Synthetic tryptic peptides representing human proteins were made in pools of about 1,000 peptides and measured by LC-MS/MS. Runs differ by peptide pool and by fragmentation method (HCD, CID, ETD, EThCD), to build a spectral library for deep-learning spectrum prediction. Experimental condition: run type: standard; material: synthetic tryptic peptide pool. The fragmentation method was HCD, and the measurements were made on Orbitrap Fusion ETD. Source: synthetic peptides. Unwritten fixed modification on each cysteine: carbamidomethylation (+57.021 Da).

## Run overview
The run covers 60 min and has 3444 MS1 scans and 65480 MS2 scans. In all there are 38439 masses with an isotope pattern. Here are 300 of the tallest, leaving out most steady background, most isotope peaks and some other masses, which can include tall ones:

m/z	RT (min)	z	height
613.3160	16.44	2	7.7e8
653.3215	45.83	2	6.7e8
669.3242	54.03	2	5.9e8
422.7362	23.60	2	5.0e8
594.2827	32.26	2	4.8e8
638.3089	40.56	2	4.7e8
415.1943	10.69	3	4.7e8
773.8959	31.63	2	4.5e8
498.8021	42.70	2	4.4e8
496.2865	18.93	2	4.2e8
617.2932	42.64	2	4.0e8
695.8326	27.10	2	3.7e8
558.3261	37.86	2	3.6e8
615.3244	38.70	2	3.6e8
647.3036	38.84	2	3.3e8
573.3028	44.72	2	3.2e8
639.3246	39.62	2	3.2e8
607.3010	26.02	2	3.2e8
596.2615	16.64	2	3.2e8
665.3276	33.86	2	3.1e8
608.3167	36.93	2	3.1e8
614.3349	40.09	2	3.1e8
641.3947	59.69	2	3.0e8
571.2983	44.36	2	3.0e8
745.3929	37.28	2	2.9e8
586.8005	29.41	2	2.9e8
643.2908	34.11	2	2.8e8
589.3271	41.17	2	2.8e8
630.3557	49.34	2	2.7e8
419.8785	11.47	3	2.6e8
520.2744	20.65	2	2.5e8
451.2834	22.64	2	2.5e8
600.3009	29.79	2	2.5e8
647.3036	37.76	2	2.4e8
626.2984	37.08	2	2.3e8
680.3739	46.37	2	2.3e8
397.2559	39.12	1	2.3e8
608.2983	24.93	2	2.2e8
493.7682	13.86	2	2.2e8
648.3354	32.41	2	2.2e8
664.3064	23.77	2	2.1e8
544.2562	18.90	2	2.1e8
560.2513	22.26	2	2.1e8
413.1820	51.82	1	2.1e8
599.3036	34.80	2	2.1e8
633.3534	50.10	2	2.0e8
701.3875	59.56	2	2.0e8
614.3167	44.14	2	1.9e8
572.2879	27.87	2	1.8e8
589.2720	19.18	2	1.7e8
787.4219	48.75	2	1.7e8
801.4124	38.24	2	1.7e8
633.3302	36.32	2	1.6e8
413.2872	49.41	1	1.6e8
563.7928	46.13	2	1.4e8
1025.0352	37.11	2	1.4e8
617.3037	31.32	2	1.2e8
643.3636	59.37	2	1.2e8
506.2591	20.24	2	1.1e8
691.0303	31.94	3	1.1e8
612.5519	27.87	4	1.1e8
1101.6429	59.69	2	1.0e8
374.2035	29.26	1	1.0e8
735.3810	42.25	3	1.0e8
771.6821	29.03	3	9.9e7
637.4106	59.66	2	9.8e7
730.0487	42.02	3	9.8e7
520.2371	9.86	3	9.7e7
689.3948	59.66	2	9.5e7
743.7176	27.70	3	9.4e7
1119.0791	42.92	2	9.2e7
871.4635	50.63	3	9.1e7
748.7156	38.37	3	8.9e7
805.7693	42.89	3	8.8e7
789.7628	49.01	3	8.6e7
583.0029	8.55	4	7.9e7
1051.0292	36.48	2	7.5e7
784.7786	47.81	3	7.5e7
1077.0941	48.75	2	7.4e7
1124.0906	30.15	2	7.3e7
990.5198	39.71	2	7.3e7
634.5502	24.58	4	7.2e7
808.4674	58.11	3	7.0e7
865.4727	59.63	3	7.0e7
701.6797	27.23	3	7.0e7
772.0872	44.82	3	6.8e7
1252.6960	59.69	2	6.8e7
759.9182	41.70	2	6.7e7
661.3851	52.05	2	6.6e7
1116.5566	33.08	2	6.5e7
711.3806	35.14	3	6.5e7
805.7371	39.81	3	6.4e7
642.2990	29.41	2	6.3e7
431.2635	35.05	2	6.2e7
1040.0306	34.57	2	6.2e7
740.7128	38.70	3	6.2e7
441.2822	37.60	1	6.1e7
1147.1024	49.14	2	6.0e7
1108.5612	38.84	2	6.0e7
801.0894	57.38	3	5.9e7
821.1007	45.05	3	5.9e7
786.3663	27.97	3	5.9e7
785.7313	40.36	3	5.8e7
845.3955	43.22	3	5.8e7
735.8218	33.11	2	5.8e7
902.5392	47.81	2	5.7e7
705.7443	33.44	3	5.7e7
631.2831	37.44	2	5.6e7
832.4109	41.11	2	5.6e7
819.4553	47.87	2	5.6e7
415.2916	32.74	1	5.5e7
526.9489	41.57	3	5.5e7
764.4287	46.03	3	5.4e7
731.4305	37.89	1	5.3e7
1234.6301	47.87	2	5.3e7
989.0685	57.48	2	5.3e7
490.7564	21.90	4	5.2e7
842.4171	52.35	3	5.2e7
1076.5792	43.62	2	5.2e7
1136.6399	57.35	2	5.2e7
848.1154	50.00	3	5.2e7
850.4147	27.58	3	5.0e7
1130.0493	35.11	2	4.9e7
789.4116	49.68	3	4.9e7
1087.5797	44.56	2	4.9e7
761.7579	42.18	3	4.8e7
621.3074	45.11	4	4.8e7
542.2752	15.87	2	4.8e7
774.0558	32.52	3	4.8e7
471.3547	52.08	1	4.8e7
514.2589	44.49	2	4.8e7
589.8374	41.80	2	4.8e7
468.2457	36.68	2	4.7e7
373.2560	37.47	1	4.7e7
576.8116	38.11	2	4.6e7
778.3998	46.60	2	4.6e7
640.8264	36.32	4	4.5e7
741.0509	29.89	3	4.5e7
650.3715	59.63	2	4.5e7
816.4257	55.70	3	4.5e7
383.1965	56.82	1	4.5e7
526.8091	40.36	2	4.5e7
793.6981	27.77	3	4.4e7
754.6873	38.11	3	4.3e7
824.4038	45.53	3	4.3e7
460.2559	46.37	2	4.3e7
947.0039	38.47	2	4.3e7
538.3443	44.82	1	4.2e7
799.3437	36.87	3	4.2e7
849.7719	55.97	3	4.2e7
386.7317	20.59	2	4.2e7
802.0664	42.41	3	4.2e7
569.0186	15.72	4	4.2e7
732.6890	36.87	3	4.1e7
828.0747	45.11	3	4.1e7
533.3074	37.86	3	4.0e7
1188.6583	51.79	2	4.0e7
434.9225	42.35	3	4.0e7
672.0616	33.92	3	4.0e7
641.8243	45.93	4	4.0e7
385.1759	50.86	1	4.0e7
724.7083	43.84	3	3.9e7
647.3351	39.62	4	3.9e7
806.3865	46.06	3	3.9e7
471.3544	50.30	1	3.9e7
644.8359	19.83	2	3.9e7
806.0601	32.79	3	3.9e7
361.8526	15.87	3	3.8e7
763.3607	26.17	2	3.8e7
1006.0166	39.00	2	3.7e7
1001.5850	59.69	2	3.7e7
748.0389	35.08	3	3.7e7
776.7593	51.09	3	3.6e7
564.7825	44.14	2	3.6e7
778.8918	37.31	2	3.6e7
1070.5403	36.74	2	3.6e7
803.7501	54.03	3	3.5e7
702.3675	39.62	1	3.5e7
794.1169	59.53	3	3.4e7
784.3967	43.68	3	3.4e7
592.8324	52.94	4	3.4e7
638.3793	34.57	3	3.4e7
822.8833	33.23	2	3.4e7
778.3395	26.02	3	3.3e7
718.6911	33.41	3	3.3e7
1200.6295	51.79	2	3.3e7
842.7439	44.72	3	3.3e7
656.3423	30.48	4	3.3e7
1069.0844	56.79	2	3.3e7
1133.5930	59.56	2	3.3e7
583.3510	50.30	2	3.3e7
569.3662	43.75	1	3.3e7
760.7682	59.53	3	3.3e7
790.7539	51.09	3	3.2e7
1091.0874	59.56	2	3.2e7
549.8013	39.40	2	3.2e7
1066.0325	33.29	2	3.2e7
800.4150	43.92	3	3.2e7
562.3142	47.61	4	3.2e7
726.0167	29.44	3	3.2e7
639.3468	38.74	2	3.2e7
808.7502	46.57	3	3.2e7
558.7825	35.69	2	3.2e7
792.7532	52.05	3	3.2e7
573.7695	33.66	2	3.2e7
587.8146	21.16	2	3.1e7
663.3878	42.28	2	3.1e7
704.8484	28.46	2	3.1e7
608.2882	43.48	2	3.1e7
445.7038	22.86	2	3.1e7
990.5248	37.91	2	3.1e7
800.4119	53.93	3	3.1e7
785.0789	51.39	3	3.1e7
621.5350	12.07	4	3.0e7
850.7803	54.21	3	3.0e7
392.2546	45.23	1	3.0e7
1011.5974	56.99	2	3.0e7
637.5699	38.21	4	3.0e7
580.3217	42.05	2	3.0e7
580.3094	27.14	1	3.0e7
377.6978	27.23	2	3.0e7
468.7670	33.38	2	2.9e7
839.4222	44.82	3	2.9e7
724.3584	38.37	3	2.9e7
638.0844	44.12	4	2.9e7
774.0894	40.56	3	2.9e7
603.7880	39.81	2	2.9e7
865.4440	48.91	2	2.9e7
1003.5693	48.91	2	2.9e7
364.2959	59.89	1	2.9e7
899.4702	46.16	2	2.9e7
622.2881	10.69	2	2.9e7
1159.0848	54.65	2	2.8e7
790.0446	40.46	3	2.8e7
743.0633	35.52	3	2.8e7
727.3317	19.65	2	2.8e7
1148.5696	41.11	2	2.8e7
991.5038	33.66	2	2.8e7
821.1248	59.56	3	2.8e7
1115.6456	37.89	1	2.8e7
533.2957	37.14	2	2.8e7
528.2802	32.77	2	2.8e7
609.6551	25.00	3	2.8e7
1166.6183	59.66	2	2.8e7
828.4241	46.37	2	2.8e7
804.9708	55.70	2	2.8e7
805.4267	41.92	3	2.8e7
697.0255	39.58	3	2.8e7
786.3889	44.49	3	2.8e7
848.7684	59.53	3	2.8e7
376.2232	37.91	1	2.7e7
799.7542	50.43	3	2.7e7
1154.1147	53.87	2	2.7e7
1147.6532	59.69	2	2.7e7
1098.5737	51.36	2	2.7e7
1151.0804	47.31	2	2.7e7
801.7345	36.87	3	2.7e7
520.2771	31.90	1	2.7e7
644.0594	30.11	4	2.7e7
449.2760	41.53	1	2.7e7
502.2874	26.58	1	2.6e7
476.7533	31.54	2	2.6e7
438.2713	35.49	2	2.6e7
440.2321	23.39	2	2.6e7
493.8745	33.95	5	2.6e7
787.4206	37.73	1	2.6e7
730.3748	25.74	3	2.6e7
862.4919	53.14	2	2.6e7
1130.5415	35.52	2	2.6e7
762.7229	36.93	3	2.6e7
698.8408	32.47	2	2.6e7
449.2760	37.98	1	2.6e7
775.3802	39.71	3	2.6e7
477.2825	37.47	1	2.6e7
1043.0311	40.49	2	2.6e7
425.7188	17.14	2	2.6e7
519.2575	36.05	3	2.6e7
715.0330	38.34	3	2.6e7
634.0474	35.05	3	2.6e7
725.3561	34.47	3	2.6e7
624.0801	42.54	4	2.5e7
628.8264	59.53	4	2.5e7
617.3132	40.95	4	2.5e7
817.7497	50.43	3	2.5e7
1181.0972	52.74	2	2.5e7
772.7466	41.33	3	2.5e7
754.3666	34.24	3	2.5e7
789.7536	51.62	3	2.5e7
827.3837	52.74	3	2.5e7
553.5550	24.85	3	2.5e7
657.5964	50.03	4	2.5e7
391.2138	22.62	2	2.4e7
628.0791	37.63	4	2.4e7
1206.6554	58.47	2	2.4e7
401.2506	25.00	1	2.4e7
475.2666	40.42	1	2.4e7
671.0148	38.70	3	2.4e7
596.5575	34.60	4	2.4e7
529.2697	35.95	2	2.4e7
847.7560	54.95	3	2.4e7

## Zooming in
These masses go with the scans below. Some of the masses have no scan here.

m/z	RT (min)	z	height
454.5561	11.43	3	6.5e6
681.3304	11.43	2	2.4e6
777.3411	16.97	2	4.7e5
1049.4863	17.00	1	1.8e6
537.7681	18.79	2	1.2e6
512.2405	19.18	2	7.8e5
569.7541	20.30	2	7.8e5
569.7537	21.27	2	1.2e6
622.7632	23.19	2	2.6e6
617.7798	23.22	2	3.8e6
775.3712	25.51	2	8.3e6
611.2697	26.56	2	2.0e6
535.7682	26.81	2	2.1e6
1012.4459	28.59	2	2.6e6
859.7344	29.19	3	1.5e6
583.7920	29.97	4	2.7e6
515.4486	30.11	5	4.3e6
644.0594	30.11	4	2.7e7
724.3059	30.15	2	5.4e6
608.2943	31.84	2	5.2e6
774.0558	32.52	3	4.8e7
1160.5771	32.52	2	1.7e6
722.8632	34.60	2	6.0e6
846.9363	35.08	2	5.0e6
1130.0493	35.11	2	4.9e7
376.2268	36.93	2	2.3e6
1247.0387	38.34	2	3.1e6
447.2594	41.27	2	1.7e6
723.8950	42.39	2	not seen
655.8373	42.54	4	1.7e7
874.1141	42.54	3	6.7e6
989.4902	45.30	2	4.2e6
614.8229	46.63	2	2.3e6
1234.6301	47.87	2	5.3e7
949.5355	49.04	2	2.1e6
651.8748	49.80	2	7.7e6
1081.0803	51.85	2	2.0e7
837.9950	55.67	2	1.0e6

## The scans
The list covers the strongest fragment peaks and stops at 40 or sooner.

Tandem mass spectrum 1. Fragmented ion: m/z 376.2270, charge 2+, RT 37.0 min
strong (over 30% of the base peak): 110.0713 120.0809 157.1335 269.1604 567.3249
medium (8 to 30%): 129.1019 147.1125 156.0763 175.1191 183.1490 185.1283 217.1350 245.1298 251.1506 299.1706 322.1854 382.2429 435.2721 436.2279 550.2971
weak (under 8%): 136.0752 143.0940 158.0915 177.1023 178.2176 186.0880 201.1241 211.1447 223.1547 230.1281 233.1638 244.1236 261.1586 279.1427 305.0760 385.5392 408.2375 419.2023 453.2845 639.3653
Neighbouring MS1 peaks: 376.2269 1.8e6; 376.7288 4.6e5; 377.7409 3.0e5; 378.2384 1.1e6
Marked peaks: 110.0713 is Imm-H | 157.1335 is a2 | 158.0915 is internal-NA-CO | 185.1283 is b2 | 186.0880 is internal-NA | 251.1506 is y2-H2O | 269.1604 is y2 | 299.1706 is b3 | 322.1854 is internal-ALH | 382.2429 is y3 | 435.2721 is y4-H2O | 436.2279 is internal-NALH | 453.2845 is y4 | 550.2971 is y5-NH3 | 567.3249 is y5
Suggested sequence: ALNALHL, 0.85; else ALNHLAL, 0.10
More than one sequence is compatible with the scan.

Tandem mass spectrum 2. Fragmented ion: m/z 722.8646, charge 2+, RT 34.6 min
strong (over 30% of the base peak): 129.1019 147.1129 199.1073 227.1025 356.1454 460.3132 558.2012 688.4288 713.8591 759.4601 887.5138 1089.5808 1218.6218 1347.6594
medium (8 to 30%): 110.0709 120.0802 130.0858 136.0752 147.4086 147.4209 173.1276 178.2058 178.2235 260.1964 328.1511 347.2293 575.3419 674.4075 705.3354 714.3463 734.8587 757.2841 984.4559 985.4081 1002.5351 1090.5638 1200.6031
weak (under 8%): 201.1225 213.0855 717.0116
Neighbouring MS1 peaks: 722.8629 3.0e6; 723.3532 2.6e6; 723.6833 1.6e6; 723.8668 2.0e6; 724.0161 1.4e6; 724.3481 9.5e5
Marked peaks: 129.1019 is y1-H2O | 130.0858 is y1-NH3 | 147.1129 is y1 | 173.1276 is internal-LS-CO | 199.1073 is a2 | 201.1225 is internal-LS | 227.1025 is b2 | 260.1964 is y2 | 328.1511 is a3 | 347.2293 is y3 | 356.1454 is b3 | 460.3132 is y4 | 558.2012 is b5 | 575.3419 is y5 | 688.4288 is y6 | 713.8591 is precursor-H2O++ | 714.3463 is precursor-NH3++ | 759.4601 is y7 | 887.5138 is y8 | 985.4081 is b9 | 1002.5351 is y9 | 1089.5808 is y10 | 1200.6031 is y11-H2O | 1218.6218 is y11 | 1347.6594 is y12
Suggested sequence: PEESDQALDLSLK, 0.99

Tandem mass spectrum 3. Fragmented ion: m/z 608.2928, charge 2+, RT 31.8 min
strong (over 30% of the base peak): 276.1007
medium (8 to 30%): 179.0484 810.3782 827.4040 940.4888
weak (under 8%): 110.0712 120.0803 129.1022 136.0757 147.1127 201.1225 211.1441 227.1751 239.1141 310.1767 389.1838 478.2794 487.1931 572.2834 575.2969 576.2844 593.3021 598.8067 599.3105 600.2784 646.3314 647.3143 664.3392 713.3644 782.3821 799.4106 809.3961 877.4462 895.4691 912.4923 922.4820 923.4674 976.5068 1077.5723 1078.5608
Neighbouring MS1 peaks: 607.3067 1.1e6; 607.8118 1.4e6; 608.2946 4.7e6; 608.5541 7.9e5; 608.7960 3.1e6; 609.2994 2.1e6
Marked peaks: 110.0712 is Imm-H | 136.0757 is Imm-Y | 179.0484 is y1 | 211.1441 is internal-LP | 276.1007 is y2 | 389.1838 is y3 | 478.2794 is b4 | 487.1931 is internal-HDAY | 575.2969 is b5-H2O | 593.3021 is b5 | 646.3314 is b6-H2O | 647.3143 is b6-NH3 | 664.3392 is b6 | 799.4106 is a7 | 809.3961 is b7-H2O | 810.3782 is b7-NH3 | 827.4040 is b7 | 912.4923 is a8 | 922.4820 is b8-H2O | 923.4674 is b8-NH3 | 940.4888 is b8
Suggested sequence: QVIHDAYLPC, 0.90

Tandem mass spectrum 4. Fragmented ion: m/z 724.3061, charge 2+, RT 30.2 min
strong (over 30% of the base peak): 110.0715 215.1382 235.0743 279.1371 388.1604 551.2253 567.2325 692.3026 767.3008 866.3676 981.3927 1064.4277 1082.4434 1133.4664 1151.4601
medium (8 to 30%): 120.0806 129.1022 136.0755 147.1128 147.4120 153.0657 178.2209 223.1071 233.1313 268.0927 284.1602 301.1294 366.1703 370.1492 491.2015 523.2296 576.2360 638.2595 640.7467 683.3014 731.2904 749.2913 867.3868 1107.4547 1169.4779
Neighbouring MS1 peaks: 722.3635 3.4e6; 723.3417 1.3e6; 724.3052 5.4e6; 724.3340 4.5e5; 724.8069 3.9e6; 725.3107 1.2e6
Marked peaks: 110.0715 is Imm-H | 136.0755 is Imm-Y | 215.1382 is y2-CH4SO | 223.1071 is a2 | 235.0743 is internal-SM[Oxidation] | 279.1371 is y2 | 301.1294 is internal-YH | 366.1703 is y3 | 370.1492 is b3-H2O | 388.1604 is b3 | 491.2015 is b8++ | 523.2296 is a4 | 551.2253 is b4 | 576.2360 is b10-H2O++ | 638.2595 is b5 | 692.3026 is precursor-CH4SO++ | 749.2913 is b6-H2O | 767.3008 is b6 | 866.3676 is b7 | 981.3927 is b8 | 1064.4277 is b9-H2O | 1082.4434 is b9 | 1151.4601 is b10-H2O | 1169.4779 is b10
Suggested sequence: SYHYSEVDTSM[Oxidation]L, 0.99

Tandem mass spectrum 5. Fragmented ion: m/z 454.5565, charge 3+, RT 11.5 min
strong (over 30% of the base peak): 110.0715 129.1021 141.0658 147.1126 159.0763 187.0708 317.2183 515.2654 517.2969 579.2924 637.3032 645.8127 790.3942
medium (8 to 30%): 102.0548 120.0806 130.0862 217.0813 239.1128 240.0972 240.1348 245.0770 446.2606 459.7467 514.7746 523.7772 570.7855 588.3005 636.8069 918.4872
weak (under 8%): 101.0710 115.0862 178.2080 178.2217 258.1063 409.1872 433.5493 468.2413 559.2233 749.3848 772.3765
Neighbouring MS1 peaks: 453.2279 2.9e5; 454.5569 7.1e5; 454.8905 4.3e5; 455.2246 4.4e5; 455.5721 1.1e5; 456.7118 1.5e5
Marked peaks: 101.0710 is Imm-Q | 102.0548 is Imm-E | 129.1021 is y1-H2O | 130.0862 is y1-NH3 | 147.1126 is y1 | 159.0763 is a2 | 187.0708 is b2 | 217.0813 is internal-SE | 240.0972 is internal-EQ-H2O | 245.0770 is internal-DE | 258.1063 is internal-EQ | 317.2183 is y3 | 446.2606 is y4 | 459.7467 is y9++ | 514.7746 is y10-H2O++ | 515.2654 is y10-NH3++ | 517.2969 is y5 | 523.7772 is y10++ | 579.2924 is y11-H2O++ | 588.3005 is y11++ | 636.8069 is y12-H2O++ | 637.3032 is y12-NH3++ | 645.8127 is y12++ | 772.3765 is y8-H2O | 790.3942 is y8 | 918.4872 is y9
Suggested sequence: ADEQKGSEAEGLK, 0.99

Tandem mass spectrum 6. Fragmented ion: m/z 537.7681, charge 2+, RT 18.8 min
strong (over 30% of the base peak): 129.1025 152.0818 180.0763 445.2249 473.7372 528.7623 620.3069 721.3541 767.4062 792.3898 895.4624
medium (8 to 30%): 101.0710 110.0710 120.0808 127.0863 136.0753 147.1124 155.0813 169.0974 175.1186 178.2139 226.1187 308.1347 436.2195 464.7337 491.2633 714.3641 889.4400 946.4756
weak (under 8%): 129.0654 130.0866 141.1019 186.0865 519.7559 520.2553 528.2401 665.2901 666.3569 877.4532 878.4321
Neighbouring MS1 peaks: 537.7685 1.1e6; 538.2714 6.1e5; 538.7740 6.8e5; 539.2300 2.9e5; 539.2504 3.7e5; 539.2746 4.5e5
Marked peaks: 101.0710 is a2 | 127.0863 is internal-GP-CO | 129.0654 is b2 | 129.1025 is y1-H2O | 130.0866 is y1-NH3 | 141.1019 is internal-PA-CO | 147.1124 is y1 | 155.0813 is internal-GP | 169.0974 is internal-PA | 186.0865 is b3 | 226.1187 is internal-AGP | 436.2195 is y8-H2O++ | 445.2249 is y8++ | 464.7337 is y9-H2O++ | 473.7372 is y9++ | 491.2633 is y4 | 528.7623 is precursor-H2O++ | 620.3069 is y5 | 721.3541 is y6 | 792.3898 is y7 | 889.4400 is y8
Suggested sequence: GAGPATEACLK, 0.99

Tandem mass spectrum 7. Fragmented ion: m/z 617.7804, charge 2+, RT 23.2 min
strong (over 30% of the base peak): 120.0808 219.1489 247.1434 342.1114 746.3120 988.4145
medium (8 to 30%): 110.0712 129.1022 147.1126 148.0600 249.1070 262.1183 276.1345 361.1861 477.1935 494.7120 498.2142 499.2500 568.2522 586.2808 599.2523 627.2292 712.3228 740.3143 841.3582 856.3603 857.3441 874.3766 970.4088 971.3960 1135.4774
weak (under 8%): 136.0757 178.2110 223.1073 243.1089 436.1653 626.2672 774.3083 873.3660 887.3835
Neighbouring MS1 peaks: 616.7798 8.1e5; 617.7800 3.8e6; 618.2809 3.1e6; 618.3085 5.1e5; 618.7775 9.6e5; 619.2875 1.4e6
Marked peaks: 110.0712 is Imm-H | 120.0808 is Imm-F | 148.0600 is y1 | 219.1489 is a2 | 243.1089 is internal-NQ | 247.1434 is b2 | 249.1070 is y2 | 262.1183 is internal-FN | 361.1861 is b3 | 494.7120 is y8++ | 498.2142 is internal-CSHL | 499.2500 is y4 | 586.2808 is y5 | 746.3120 is y6 | 857.3441 is y7-NH3 | 873.3660 is b7 | 874.3766 is y7 | 970.4088 is y8-H2O | 971.3960 is y8-NH3 | 988.4145 is y8 | 1135.4774 is y9
Suggested sequence: VFNQCSHLTE, 0.99

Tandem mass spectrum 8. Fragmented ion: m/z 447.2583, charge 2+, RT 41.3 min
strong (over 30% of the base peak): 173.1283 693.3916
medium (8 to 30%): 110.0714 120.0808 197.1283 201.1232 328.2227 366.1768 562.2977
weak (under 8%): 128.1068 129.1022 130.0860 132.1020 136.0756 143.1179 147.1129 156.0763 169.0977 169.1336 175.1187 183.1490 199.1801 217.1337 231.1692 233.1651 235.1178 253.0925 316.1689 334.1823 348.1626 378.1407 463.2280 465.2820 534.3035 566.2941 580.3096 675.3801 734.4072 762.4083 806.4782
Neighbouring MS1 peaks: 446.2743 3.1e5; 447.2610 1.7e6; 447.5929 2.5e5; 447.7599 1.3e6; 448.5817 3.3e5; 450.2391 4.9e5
Marked peaks: 110.0714 is Imm-H | 132.1020 is y1 | 169.1336 is internal-PV-CO | 173.1283 is a2 | 197.1283 is internal-PV | 201.1232 is b2 | 231.1692 is y2 | 235.1178 is internal-HP | 253.0925 is internal-DH | 328.2227 is y3 | 334.1823 is internal-HPV | 366.1768 is internal-LDH | 463.2280 is internal-LDHP | 465.2820 is y4 | 562.2977 is y5-H2O | 566.2941 is b5 | 580.3096 is y5 | 675.3801 is y6-H2O | 693.3916 is y6 | 762.4083 is b7 | 806.4782 is y7
Suggested sequence: SLLDHPVL, 0.99

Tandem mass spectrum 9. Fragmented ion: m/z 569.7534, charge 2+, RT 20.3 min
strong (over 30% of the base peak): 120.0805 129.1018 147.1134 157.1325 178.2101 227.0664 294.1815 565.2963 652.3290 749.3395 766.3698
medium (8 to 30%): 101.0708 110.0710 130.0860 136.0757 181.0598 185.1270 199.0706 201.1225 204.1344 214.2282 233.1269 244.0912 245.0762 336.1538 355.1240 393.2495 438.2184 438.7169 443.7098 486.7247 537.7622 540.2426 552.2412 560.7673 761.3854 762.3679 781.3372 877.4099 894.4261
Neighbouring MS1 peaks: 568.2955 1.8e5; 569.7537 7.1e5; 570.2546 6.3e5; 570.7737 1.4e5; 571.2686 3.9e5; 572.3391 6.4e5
Marked peaks: 101.0708 is Imm-Q | 120.0805 is Imm-F | 129.1018 is y1-H2O | 130.0860 is y1-NH3 | 147.1134 is y1 | 227.0664 is b2-H2O | 245.0762 is b2 | 294.1815 is y2 | 355.1240 is b3-H2O | 393.2495 is y3 | 438.7169 is y8-H2O++ | 565.2963 is y5 | 652.3290 is y6 | 749.3395 is y7-NH3 | 766.3698 is y7 | 877.4099 is y8-NH3 | 894.4261 is y8
Suggested sequence: DEQNSGDVFK, 0.99

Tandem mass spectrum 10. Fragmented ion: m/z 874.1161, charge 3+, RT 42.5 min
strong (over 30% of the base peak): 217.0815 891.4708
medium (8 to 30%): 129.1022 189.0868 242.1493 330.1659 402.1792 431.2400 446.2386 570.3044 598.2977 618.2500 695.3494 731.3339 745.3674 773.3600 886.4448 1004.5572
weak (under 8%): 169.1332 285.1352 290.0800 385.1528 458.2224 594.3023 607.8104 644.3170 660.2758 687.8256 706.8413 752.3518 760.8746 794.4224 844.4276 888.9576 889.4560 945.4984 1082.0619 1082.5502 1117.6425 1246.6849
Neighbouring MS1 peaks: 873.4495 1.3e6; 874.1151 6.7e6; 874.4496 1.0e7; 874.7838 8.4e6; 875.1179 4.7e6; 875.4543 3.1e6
Marked peaks: 129.1022 is y1-H2O | 189.0868 is a2 | 217.0815 is b2 | 242.1493 is internal-IQ | 285.1352 is internal-HF | 290.0800 is internal-CE | 330.1659 is b3 | 402.1792 is internal-IQC | 431.2400 is y3 | 446.2386 is y7++ | 458.2224 is b4 | 594.3023 is y4 | 598.2977 is internal-PVTYH | 607.8104 is b10++ | 618.2500 is b5 | 687.8256 is b11++ | 695.3494 is y5 | 731.3339 is b6 | 745.3674 is internal-PVTYHF | 752.3518 is b12++ | 794.4224 is y6 | 844.4276 is b7 | 888.9576 is y14++ | 889.4560 is y14++ M+1 | 891.4708 is y7 | 945.4984 is y15++ | 1004.5572 is y8 | 1082.0619 is y17++ | 1082.5502 is y17++ M+1 | 1117.6425 is y9 | 1246.6849 is y10
Suggested sequence: SEIQCIIKNQCELLPVTYHFK, 0.99

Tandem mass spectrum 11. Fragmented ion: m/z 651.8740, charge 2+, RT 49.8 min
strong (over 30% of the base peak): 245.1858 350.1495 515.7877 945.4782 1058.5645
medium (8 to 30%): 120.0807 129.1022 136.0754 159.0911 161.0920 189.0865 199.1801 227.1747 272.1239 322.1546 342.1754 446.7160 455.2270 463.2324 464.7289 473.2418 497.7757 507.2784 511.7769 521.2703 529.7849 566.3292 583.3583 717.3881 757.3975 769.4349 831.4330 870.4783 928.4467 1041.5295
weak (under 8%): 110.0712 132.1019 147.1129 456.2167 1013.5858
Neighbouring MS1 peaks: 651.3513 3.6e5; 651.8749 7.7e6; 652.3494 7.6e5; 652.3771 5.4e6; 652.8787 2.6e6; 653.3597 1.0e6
Marked peaks: 132.1019 is y1 | 159.0911 is Imm-W | 161.0920 is a2 | 189.0865 is b2 | 227.1747 is y2-H2O | 245.1858 is y2 | 272.1239 is b3-H2O | 342.1754 is internal-LNN | 464.7289 is b8-NH3++ | 473.2418 is b8++ | 521.2703 is b9-NH3++ | 529.7849 is b9++ | 717.3881 is b6 | 831.4330 is b7 | 928.4467 is b8-NH3 | 945.4782 is b8 | 1041.5295 is b9-NH3 | 1058.5645 is b9
Suggested sequence: STTWKLNNLLL, 0.99

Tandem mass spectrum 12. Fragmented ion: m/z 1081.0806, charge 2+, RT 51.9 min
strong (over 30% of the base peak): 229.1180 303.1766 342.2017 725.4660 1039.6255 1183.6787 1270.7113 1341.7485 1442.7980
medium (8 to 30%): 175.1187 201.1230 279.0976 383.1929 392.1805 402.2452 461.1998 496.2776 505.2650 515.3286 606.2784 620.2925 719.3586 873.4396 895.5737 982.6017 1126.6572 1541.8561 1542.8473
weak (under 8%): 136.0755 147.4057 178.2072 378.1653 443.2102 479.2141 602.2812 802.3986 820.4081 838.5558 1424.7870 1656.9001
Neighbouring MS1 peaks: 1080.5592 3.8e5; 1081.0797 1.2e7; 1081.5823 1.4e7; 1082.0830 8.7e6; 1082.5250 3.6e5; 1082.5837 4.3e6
Marked peaks: 136.0755 is Imm-Y | 175.1187 is y1 | 201.1230 is a2 | 229.1180 is b2 | 279.0976 is internal-YD | 303.1766 is y2 | 342.2017 is b3 | 378.1653 is internal-YDV | 392.1805 is internal-IYD | 402.2452 is y3 | 479.2141 is internal-YDVT | 505.2650 is b4 | 515.3286 is y4 | 602.2812 is b5-H2O | 620.2925 is b5 | 719.3586 is b6 | 725.4660 is y6 | 802.3986 is b7-H2O | 820.4081 is b7 | 838.5558 is y7 | 873.4396 is b8-H2O | 895.5737 is y8 | 982.6017 is y9 | 1039.6255 is y10 | 1126.6572 is y11 | 1183.6787 is y12 | 1270.7113 is y13 | 1341.7485 is y14 | 1424.7870 is y15-H2O | 1442.7980 is y15 | 1541.8561 is y16 | 1542.8473 is y16 M+1 | 1656.9001 is y17
Suggested sequence: DLIYDVTASGSGSGLPLLVQR, 0.99

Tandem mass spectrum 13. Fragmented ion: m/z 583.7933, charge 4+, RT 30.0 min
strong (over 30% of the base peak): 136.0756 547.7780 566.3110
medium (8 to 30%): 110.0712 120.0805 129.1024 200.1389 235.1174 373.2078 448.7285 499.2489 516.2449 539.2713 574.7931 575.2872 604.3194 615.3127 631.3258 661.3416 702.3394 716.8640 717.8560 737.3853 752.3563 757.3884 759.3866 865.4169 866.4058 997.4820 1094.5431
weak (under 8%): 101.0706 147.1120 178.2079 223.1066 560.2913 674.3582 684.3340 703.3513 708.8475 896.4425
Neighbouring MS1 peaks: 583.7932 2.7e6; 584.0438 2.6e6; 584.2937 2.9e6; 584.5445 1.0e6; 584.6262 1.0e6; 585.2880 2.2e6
Marked peaks: 101.0706 is Imm-Q | 110.0712 is Imm-H | 120.0805 is Imm-F | 136.0756 is Imm-Y | 448.7285 is y7++ | 499.2489 is y8++ | 516.2449 is b4-H2O | 539.2713 is y9-NH3++ | 547.7780 is y9++ | 560.2913 is y4 | 604.3194 is y10++ | 615.3127 is b5-H2O | 631.3258 is y5 | 661.3416 is y11++ | 702.3394 is b6-H2O | 703.3513 is b6-H2O M+1 | 716.8640 is y12-NH3++ | 759.3866 is y6 | 865.4169 is b7-H2O | 866.4058 is b7-NH3 | 896.4425 is y7 | 997.4820 is y8 | 1094.5431 is y9
Suggested sequence: EEKFVSYQNIPTHQAQAWR, 0.90

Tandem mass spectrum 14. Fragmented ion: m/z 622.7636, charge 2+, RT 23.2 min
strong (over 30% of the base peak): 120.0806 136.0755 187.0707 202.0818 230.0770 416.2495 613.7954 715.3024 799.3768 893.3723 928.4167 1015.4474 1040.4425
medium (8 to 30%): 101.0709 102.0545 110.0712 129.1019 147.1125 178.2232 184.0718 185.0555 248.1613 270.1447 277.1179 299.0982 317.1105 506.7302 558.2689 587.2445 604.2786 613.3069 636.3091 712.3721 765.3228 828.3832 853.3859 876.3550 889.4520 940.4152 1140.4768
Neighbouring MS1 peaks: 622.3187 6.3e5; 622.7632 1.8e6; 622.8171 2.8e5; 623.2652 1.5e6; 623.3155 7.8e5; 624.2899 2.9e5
Marked peaks: 101.0709 is Imm-Q | 102.0545 is Imm-E | 120.0806 is Imm-F | 136.0755 is Imm-Y | 187.0707 is y2-H2O | 202.0818 is a2 | 230.0770 is b2 | 277.1179 is internal-FE | 299.0982 is b3-H2O | 317.1105 is b3 | 636.3091 is y5 | 765.3228 is b6 | 799.3768 is y6 | 876.3550 is b7-NH3 | 893.3723 is b7 | 928.4167 is y7 | 1015.4474 is y8 | 1040.4425 is b8
Suggested sequence: NDSEYRQFEG, 0.99

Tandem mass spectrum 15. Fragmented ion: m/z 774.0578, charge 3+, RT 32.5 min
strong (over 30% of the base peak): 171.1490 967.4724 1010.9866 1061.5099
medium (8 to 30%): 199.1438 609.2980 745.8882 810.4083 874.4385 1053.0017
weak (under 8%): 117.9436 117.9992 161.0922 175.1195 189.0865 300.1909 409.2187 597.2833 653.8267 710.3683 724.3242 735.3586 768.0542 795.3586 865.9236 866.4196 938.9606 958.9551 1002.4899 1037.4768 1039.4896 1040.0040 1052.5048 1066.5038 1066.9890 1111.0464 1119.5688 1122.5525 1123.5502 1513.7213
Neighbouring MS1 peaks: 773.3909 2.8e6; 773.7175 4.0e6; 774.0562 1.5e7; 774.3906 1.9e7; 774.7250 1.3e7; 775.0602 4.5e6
Marked peaks: 161.0922 is internal-TS-CO | 171.1490 is a2 | 175.1195 is y1 | 189.0865 is internal-TS | 199.1438 is b2 | 300.1909 is b3 | 409.2187 is y3 | 597.2833 is y11++ | 609.2980 is y5 | 653.8267 is y12++ | 710.3683 is y13++ | 724.3242 is y6 | 745.8882 is y14++ | 768.0542 is precursor-H2O+++ | 795.3586 is y7 | 810.4083 is y15++ | 865.9236 is y16-NH3++ | 866.4196 is y16-NH3++ M+1 | 874.4385 is y16++ | 938.9606 is y17++ | 958.9551 is y18-NH3++ | 967.4724 is y18++ | 1010.9866 is y19++ | 1052.5048 is y20-H2O++ | 1053.0017 is y20-NH3++ | 1061.5099 is y20++ | 1111.0464 is y21++
Suggested sequence: VVTSGEQEAILRGNAADAESFR, 0.99

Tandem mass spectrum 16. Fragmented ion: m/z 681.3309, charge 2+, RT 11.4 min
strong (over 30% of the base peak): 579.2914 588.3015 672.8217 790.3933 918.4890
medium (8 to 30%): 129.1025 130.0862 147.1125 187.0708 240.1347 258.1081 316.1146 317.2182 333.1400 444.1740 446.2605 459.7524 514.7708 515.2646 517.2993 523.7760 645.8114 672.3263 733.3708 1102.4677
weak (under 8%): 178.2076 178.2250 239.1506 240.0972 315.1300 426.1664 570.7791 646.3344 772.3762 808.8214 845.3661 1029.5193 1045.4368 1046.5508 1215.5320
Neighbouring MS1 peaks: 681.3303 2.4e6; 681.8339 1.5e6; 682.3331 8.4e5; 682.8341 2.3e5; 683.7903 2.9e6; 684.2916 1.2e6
The same neutral mass as scan 5, in a different charge state and at about the same time. Shared peaks include that scan's y4, y5, y8, y9, y9++, y10++, y11++ and y12++.
Marked peaks: 129.1025 is y1-H2O | 130.0862 is y1-NH3 | 147.1125 is y1 | 187.0708 is b2 | 240.0972 is internal-EQ-H2O | 258.1081 is internal-EQ | 316.1146 is b3 | 317.2182 is y3 | 426.1664 is b4-H2O | 444.1740 is b4 | 446.2605 is y4 | 459.7524 is y9++ | 514.7708 is y10-H2O++ | 515.2646 is y10-NH3++ | 517.2993 is y5 | 523.7760 is y10++ | 579.2914 is y11-H2O++ | 588.3015 is y11++ | 645.8114 is y12++ | 646.3344 is y6 | 672.3263 is precursor-H2O++ | 672.8217 is precursor-NH3++ | 733.3708 is y7 | 772.3762 is y8-H2O | 790.3933 is y8 | 845.3661 is b8 | 918.4890 is y9 | 1029.5193 is y10-NH3 | 1045.4368 is b10 | 1046.5508 is y10 | 1102.4677 is b11 | 1215.5320 is b12
Suggested sequence: ADEQKGSEAEGLK, 0.99

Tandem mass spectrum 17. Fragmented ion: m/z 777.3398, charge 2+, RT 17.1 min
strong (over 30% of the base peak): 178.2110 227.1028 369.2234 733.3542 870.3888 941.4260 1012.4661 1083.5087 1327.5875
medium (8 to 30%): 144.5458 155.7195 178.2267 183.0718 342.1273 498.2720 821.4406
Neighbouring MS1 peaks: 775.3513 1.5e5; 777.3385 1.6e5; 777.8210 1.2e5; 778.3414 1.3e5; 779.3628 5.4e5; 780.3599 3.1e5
Marked peaks: 227.1028 is b2 | 342.1273 is b3 | 369.2234 is y3 | 498.2720 is y4 | 870.3888 is y8 | 941.4260 is y9 | 1012.4661 is y10 | 1083.5087 is y11 | 1327.5875 is y13
Suggested sequence: PEDEAAAGAEDEPPR, 0.99

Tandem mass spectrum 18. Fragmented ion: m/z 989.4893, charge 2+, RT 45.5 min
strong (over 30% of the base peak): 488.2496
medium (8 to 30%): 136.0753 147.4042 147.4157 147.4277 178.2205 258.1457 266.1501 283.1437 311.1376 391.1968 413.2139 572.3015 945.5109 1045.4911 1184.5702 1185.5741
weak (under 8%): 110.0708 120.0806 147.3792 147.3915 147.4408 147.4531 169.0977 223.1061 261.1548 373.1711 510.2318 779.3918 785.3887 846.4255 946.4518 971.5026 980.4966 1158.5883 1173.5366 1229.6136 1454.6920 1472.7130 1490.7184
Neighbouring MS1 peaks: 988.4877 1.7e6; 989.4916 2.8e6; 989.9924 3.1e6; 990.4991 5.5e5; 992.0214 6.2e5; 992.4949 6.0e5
Marked peaks: 110.0708 is Imm-H | 120.0806 is Imm-F | 136.0753 is Imm-Y | 169.0977 is internal-PA | 223.1061 is y2 | 266.1501 is internal-PPA | 283.1437 is a2 | 311.1376 is b2 | 391.1968 is y4 | 413.2139 is internal-PPAF | 488.2496 is y5 | 510.2318 is b4 | 779.3918 is b7 | 785.3887 is b15-H2O++ | 1045.4911 is b9 | 1158.5883 is b10 | 1229.6136 is b11 | 1472.7130 is b14-H2O | 1490.7184 is b14
Suggested sequence: YFAQVGLEHLASSSPPAFG, 0.99

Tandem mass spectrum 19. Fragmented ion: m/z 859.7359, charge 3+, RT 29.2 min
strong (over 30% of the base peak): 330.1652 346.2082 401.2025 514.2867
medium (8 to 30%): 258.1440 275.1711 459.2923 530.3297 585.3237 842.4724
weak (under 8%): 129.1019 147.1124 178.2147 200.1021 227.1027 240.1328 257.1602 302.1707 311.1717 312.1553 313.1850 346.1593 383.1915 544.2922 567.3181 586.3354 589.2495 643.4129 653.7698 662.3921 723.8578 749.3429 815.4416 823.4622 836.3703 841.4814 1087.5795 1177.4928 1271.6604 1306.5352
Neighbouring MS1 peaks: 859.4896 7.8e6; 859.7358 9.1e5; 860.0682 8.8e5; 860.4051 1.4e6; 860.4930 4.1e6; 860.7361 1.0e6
Marked peaks: 129.1019 is y1-H2O | 147.1124 is y1 | 240.1328 is b3-H2O | 258.1440 is b3 | 313.1850 is y3-H2O | 749.3429 is y7
Suggested sequence: ASVDAPPQVNVEVFCNTSMEASPK, 0.60

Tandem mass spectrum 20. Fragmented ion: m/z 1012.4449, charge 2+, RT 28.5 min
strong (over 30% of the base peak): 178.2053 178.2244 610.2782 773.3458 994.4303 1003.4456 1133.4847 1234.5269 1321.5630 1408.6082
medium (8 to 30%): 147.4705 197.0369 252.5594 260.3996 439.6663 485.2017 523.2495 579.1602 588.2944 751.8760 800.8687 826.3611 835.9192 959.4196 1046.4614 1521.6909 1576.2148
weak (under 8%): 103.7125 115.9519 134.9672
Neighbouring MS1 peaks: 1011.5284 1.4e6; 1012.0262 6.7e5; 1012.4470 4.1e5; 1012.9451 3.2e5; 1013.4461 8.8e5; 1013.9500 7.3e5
Marked peaks: 485.2017 is b6-H2O | 523.2495 is y5 | 610.2782 is y6 | 773.3458 is y7 | 959.4196 is y8 | 1003.4456 is precursor-H2O++ | 1046.4614 is y9 | 1133.4847 is y10 | 1234.5269 is y11 | 1321.5630 is y12 | 1408.6082 is y13 | 1521.6909 is y14
Suggested sequence: PSSSGSLSSTSSWYSSSSSR, 0.99

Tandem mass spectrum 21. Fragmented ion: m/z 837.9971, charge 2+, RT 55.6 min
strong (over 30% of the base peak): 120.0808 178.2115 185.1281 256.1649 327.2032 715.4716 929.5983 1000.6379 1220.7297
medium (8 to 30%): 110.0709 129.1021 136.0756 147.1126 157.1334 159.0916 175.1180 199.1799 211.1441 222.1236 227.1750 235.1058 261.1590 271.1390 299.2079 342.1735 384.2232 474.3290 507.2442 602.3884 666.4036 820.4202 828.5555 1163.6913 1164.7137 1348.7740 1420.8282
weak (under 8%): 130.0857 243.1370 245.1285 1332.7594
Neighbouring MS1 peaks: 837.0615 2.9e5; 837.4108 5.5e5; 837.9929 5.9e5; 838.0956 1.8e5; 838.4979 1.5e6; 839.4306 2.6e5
Marked peaks: 129.1021 is y1-H2O | 130.0857 is y1-NH3 | 136.0756 is Imm-Y | 147.1126 is y1 | 157.1334 is a2 | 185.1281 is b2 | 199.1799 is internal-LI-CO | 227.1750 is internal-LI | 235.1058 is internal-YA | 256.1649 is b3 | 271.1390 is internal-AAQ | 299.2079 is a4 | 327.2032 is b4 | 342.1735 is internal-AAAQ | 474.3290 is y4 | 602.3884 is y5 | 715.4716 is y6 | 828.5555 is y7 | 929.5983 is y8 | 1000.6379 is y9 | 1163.6913 is y10 | 1164.7137 is y10 M+1 | 1220.7297 is y11 | 1348.7740 is y12
Suggested sequence: LAAAQGYATLIQTLIK, 0.99

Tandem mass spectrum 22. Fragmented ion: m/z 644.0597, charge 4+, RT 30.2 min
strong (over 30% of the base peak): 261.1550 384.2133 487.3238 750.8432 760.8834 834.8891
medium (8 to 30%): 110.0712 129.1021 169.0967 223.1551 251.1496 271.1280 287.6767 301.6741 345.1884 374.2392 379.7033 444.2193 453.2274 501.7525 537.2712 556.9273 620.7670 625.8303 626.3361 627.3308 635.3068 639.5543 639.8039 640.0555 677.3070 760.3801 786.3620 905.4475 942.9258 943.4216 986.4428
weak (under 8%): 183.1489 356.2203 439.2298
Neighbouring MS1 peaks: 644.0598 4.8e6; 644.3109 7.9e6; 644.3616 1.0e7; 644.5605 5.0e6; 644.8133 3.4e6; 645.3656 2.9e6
Marked peaks: 110.0712 is Imm-H | 169.0967 is internal-PA | 223.1551 is a2 | 251.1496 is b2 | 261.1550 is internal-FL | 301.6741 is b5++ | 345.1884 is b6++ | 379.7033 is b7-H2O++ | 439.2298 is internal-LTHS | 444.2193 is b8-H2O++ | 453.2274 is b8++ | 501.7525 is b9++ | 537.2712 is b10++ | 556.9273 is y14+++ | 620.7670 is y10++ | 639.5543 is precursor-H2O++++ | 639.8039 is precursor-NH3++++ | 640.0555 is precursor-NH3++++ M+1 | 677.3070 is y11++ | 750.8432 is y12++ | 786.3620 is y13++ | 834.8891 is y14++ | 905.4475 is b8 | 942.9258 is y16++ | 943.4216 is y16++ M+1 | 986.4428 is y17++
Suggested sequence: HLLTHSSEPAFLCAECGRGFQR, 0.90

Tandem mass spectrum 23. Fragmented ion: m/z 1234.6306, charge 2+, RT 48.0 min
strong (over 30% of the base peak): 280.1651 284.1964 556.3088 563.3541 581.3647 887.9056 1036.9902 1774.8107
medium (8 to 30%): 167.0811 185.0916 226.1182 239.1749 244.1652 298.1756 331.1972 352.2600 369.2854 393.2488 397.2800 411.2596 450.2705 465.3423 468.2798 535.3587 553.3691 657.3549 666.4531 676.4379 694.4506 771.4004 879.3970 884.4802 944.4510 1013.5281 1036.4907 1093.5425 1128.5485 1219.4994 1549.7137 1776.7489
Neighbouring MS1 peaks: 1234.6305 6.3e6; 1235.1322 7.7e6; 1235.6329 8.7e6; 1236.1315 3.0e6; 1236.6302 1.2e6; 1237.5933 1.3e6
Marked peaks: 167.0811 is internal-PS-H2O | 185.0916 is internal-PS | 226.1182 is internal-PQ | 244.1652 is y2 | 280.1651 is internal-LPS-H2O | 284.1964 is b3 | 298.1756 is internal-LPS | 331.1972 is y3 | 369.2854 is a4 | 397.2800 is b4 | 411.2596 is internal-ILPS | 553.3691 is a6 | 556.3088 is y5 | 563.3541 is b6-H2O | 581.3647 is b6 | 657.3549 is y6 | 666.4531 is a7 | 676.4379 is b7-H2O | 694.4506 is b7 | 771.4004 is y7 | 879.3970 is y15-NH3++ | 884.4802 is y8 | 887.9056 is y15++ | 944.4510 is y16++ | 1013.5281 is y9 | 1036.4907 is y18++ | 1036.9902 is y18++ M+1 | 1128.5485 is y10 | 1774.8107 is y15
Suggested sequence: LGILPSIPQCNFDELNTPQSPK, 0.99

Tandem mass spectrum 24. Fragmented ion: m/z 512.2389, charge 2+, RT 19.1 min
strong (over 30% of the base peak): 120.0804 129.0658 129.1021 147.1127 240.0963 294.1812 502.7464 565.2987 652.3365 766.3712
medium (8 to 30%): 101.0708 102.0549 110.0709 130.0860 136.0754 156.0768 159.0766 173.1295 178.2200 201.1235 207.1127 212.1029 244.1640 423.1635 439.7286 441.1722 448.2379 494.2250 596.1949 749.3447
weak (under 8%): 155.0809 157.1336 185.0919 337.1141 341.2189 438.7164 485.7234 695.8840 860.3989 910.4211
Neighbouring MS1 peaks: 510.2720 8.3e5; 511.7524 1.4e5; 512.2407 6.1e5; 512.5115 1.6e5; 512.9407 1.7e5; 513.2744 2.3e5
Compared with scan 9, the neutral mass is about 115.03 Da lighter. The peaks in common include that scan's y1, y2, y5, y6 and y7.
Marked peaks: 101.0708 is Imm-Q | 102.0549 is a1 | 120.0804 is Imm-F | 129.1021 is y1-H2O | 130.0860 is y1-NH3 | 147.1127 is y1 | 240.0963 is b2-H2O | 294.1812 is y2 | 438.7164 is y8-H2O++ | 441.1722 is b4-H2O | 565.2987 is y5 | 652.3365 is y6 | 749.3447 is y7-NH3 | 766.3712 is y7
Suggested sequence: EQNSGDVFK, 0.99

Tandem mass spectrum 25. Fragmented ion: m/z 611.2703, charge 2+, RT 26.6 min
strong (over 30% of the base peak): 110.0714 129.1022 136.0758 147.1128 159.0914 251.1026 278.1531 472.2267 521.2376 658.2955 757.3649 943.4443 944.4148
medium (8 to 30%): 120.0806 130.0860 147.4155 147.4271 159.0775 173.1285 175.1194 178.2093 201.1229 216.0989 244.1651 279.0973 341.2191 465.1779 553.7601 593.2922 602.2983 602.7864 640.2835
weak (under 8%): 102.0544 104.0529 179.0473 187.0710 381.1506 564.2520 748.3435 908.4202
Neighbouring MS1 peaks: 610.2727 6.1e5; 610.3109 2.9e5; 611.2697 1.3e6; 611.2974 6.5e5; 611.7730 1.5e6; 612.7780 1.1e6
Marked peaks: 102.0544 is Imm-E | 104.0529 is Imm-M | 110.0714 is Imm-H | 129.1022 is y1-H2O | 130.0860 is y1-NH3 | 136.0758 is Imm-Y | 147.1128 is y1 | 159.0914 is Imm-W | 251.1026 is a2 | 278.1531 is y2 | 279.0973 is b2 | 381.1506 is internal-HNE | 465.1779 is b3 | 472.2267 is y7++ | 521.2376 is y4 | 553.7601 is y8++ | 564.2520 is b4 | 640.2835 is y5-H2O | 658.2955 is y5 | 757.3649 is y6 | 943.4443 is y7
Suggested sequence: DYWVHNEMK, 0.99

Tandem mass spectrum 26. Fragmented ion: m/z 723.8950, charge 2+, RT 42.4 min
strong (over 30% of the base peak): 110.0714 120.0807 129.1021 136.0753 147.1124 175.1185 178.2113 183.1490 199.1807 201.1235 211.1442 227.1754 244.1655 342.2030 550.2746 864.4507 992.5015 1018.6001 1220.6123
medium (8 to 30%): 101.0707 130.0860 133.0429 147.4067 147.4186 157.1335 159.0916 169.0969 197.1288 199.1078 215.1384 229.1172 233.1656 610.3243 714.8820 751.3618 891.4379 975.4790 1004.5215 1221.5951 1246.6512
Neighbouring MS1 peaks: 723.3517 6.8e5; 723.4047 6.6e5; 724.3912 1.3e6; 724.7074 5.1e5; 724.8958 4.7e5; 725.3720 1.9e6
Marked peaks: 101.0707 is Imm-Q | 129.1021 is y1-H2O | 130.0860 is y1-NH3 | 136.0753 is Imm-Y | 147.1124 is y1 | 199.1078 is internal-TP | 199.1807 is a2 | 201.1235 is internal-LD-CO | 227.1754 is b2 | 229.1172 is internal-LD | 244.1655 is y2 | 342.2030 is b3 | 714.8820 is precursor-H2O++ | 751.3618 is y6 | 864.4507 is y7 | 975.4790 is y8-NH3 | 992.5015 is y8 | 1220.6123 is y10
Suggested sequence: LLDIQLENYTPK, 0.99

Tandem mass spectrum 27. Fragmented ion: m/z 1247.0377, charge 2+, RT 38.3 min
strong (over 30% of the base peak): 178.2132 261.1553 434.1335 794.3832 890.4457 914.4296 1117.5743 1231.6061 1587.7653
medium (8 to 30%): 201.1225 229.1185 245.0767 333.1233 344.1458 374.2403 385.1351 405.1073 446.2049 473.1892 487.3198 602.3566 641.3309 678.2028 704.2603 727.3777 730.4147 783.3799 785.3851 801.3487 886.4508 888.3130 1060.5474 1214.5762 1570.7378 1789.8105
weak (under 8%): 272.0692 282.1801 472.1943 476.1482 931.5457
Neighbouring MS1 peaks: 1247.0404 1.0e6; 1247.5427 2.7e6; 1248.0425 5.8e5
Marked peaks: 201.1225 is a2 | 229.1185 is b2 | 245.0767 is internal-DE | 261.1553 is y2 | 344.1458 is b3 | 374.2403 is y3 | 405.1073 is internal-DEC | 434.1335 is internal-CASD | 472.1943 is internal-DPCV | 473.1892 is b4 | 476.1482 is internal-DECA | 487.3198 is y4 | 602.3566 is y5 | 704.2603 is b6 | 730.4147 is y6 | 785.3851 is y14-H2O++ | 794.3832 is y14++ | 888.3130 is b8-H2O | 890.4457 is y7 | 1060.5474 is y9 | 1117.5743 is y10 | 1214.5762 is y11-NH3 | 1231.6061 is y11 | 1570.7378 is y14-NH3 | 1587.7653 is y14 | 1789.8105 is y16
Suggested sequence: DIDECASDPCVNGGLCQDLLNK, 0.99

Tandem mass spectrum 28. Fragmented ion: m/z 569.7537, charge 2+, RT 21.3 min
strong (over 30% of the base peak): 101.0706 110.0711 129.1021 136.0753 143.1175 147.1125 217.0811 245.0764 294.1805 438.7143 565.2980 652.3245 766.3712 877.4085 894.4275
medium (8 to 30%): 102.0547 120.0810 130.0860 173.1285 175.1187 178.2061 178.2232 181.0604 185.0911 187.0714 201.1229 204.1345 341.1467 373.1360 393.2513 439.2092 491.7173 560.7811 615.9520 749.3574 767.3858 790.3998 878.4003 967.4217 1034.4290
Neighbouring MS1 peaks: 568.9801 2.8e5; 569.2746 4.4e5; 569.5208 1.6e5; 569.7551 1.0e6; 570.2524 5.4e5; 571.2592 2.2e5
The same precursor as scan 9. Shared peaks include that scan's b2, y1, y2, y3, y5, y6, y7 and y8.
Marked peaks: 101.0706 is Imm-Q | 102.0547 is Imm-E | 120.0810 is Imm-F | 129.1021 is y1-H2O | 130.0860 is y1-NH3 | 147.1125 is y1 | 217.0811 is a2 | 245.0764 is b2 | 294.1805 is y2 | 373.1360 is b3 | 393.2513 is y3 | 438.7143 is y8-H2O++ | 439.2092 is y8-NH3++ | 565.2980 is y5 | 652.3245 is y6 | 766.3712 is y7 | 767.3858 is y7 M+1 | 877.4085 is y8-NH3 | 878.4003 is y8-NH3 M+1 | 894.4275 is y8
Suggested sequence: DEQNSGDVFK, 0.99

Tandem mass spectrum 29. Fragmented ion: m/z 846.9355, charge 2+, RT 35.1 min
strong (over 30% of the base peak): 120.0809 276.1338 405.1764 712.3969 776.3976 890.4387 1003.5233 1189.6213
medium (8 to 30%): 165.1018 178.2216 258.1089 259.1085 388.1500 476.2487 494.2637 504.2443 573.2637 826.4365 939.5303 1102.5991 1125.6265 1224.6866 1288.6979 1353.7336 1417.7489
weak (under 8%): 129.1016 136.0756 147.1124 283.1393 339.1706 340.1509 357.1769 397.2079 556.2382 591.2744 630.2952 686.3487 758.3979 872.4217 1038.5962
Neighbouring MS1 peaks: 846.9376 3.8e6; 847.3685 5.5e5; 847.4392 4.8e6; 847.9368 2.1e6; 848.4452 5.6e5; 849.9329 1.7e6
Marked peaks: 120.0809 is Imm-F | 129.1016 is y1-H2O | 147.1124 is y1 | 258.1089 is internal-QE | 259.1085 is b2-NH3 | 276.1338 is b2 | 283.1393 is internal-PGQ | 339.1706 is internal-QEV-H2O | 357.1769 is internal-QEV | 388.1500 is b3-NH3 | 405.1764 is b3 | 476.2487 is y4-H2O | 494.2637 is y4 | 504.2443 is b4 | 573.2637 is b5-H2O | 591.2744 is b5 | 630.2952 is internal-PGQSM[Oxidation]I | 712.3969 is y7-CH4SO | 776.3976 is y7 | 826.4365 is y8-CH4SO | 872.4217 is y8-H2O | 890.4387 is y8 | 939.5303 is y9-CH4SO | 1003.5233 is y9 | 1038.5962 is y10-CH4SO | 1102.5991 is y10 | 1125.6265 is y11-CH4SO | 1189.6213 is y11 | 1224.6866 is y12-CH4SO | 1288.6979 is y12 | 1353.7336 is y13-CH4SO
Suggested sequence: FQEVSVLNPGQSM[Oxidation]IK, 0.99

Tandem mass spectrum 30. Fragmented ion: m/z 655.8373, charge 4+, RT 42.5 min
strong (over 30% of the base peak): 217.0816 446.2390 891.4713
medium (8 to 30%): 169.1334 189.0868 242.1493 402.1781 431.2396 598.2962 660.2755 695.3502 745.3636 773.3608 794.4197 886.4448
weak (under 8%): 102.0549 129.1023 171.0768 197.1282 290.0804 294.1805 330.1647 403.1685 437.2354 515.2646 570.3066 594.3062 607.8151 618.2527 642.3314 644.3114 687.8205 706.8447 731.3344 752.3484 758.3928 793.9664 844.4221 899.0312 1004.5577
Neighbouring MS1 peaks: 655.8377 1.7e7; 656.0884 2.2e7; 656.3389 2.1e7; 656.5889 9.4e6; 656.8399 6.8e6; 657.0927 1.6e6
The same neutral mass as scan 10, in a different charge state and at about the same time. Recurring here: scan 10's b12++, y3, y4, y5, y6, y7, y7++ and y8.
Marked peaks: 102.0549 is Imm-E | 129.1023 is y1-H2O | 169.1334 is internal-PV-CO | 189.0868 is a2 | 197.1282 is internal-PV | 217.0816 is b2 | 242.1493 is internal-IQ | 290.0804 is internal-CE | 294.1805 is y2 | 330.1647 is b3 | 402.1781 is internal-IQC | 403.1685 is internal-CEL | 431.2396 is y3 | 437.2354 is y7-H2O++ | 446.2390 is y7++ | 515.2646 is internal-IQCI | 594.3062 is y4 | 598.2962 is internal-PVTYH | 607.8151 is b10++ | 618.2527 is b5 | 695.3502 is y5 | 731.3344 is b6 | 745.3636 is internal-PVTYHF | 752.3484 is b12++ | 794.4197 is y6 | 844.4221 is b7 | 891.4713 is y7 | 1004.5577 is y8
Suggested sequence: SEIQCIIKNQCELLPVTYHFK, 0.99

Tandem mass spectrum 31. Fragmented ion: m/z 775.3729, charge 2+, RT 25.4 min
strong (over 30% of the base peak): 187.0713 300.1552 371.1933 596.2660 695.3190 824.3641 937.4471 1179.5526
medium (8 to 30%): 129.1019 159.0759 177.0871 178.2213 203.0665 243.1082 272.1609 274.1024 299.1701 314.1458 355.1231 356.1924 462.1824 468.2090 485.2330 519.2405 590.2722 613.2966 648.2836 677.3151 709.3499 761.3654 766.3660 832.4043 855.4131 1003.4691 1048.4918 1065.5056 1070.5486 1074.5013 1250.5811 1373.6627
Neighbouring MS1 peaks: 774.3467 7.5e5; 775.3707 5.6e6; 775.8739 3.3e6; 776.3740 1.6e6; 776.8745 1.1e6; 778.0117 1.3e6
Marked peaks: 159.0759 is a2 | 177.0871 is y2 | 187.0713 is b2 | 203.0665 is internal-SD | 243.1082 is internal-NQ | 272.1609 is a3 | 274.1024 is y3-H2O | 299.1701 is internal-IAN | 300.1552 is b3 | 314.1458 is internal-ANQ | 356.1924 is internal-NQL | 371.1933 is b4 | 462.1824 is y5-H2O | 468.2090 is b5-NH3 | 485.2330 is b5 | 590.2722 is y11++ | 596.2660 is b6-NH3 | 613.2966 is b6 | 677.3151 is y7-H2O | 695.3190 is y7 | 709.3499 is b7-NH3 | 766.3660 is precursor-H2O++ | 824.3641 is y8 | 855.4131 is b8 | 937.4471 is y9 | 1048.4918 is y10-NH3 | 1065.5056 is y10 | 1070.5486 is b10 | 1179.5526 is y11 | 1250.5811 is y12 | 1373.6627 is b13
Suggested sequence: GEIANQLEKSTSDAS, 0.99

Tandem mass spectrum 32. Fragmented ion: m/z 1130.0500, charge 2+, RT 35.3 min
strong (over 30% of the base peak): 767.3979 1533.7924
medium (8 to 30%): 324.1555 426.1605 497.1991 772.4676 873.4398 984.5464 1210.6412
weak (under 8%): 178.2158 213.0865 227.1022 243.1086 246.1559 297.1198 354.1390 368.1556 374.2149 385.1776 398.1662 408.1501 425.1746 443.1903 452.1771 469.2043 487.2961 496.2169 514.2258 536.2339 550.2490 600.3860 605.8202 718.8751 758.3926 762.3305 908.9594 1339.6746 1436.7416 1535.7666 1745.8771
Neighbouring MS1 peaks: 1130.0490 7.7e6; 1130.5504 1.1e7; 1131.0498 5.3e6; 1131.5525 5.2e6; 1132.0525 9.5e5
Marked peaks: 213.0865 is internal-PD | 227.1022 is internal-PE | 243.1086 is internal-NGA | 246.1559 is y2 | 324.1555 is internal-PPE | 368.1556 is b4-H2O | 374.2149 is y3 | 385.1776 is internal-PDTA | 425.1746 is b5-H2O | 426.1605 is b5-NH3 | 443.1903 is b5 | 487.2961 is y4 | 496.2169 is b6-H2O | 497.1991 is b6-NH3 | 514.2258 is b6 | 536.2339 is internal-PDPPE | 550.2490 is internal-PPEPE | 600.3860 is y5 | 605.8202 is y11++ | 718.8751 is y13++ | 758.3926 is y14-H2O++ | 767.3979 is y14++ | 772.4676 is y7 | 873.4398 is y16++ | 908.9594 is y17++ | 984.5464 is y9 | 1210.6412 is y11 | 1339.6746 is y12 | 1436.7416 is y13 | 1533.7924 is y14 | 1745.8771 is y16
Suggested sequence: AAENGAPDPPEPEPDTALLQAR, 0.99

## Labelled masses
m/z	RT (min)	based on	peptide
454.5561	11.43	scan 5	ADEQKGSEAEGLK
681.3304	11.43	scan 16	ADEQKGSEAEGLK
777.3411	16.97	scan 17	PEDEAAAGAEDEPPR
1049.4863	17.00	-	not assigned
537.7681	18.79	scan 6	GAGPATEACLK
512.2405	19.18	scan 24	EQNSGDVFK
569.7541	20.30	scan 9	DEQNSGDVFK
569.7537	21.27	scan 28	DEQNSGDVFK
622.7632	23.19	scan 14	NDSEYRQFEG
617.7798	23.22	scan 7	VFNQCSHLTE
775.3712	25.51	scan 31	GEIANQLEKSTSDAS
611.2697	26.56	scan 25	DYWVHNEMK
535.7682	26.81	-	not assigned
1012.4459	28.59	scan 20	PSSSGSLSSTSSWYSSSSSR
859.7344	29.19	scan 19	ASVDAPPQVNVEVFCNTSMEASPK (uncertain)
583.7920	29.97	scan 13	EEKFVSYQNIPTHQAQAWR
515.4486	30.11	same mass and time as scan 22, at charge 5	HLLTHSSEPAFLCAECGRGFQR
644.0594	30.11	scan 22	HLLTHSSEPAFLCAECGRGFQR
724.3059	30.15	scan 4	SYHYSEVDTSM[Oxidation]L
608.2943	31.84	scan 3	QVIHDAYLPC
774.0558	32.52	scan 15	VVTSGEQEAILRGNAADAESFR
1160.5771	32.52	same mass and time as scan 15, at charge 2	VVTSGEQEAILRGNAADAESFR
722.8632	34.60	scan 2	PEESDQALDLSLK
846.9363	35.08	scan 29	FQEVSVLNPGQSM[Oxidation]IK
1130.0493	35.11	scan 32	AAENGAPDPPEPEPDTALLQAR
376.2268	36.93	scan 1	ALNALHL
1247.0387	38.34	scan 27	DIDECASDPCVNGGLCQDLLNK
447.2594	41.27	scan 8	SLLDHPVL
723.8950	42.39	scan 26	LLDIQLENYTPK
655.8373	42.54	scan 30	SEIQCIIKNQCELLPVTYHFK
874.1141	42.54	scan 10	SEIQCIIKNQCELLPVTYHFK
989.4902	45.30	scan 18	YFAQVGLEHLASSSPPAFG
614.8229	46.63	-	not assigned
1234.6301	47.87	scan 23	LGILPSIPQCNFDELNTPQSPK
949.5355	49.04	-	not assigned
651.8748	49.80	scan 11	STTWKLNNLLL
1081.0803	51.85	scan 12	DLIYDVTASGSGSGLPLLVQR
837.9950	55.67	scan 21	LAAAQGYATLIQTLIK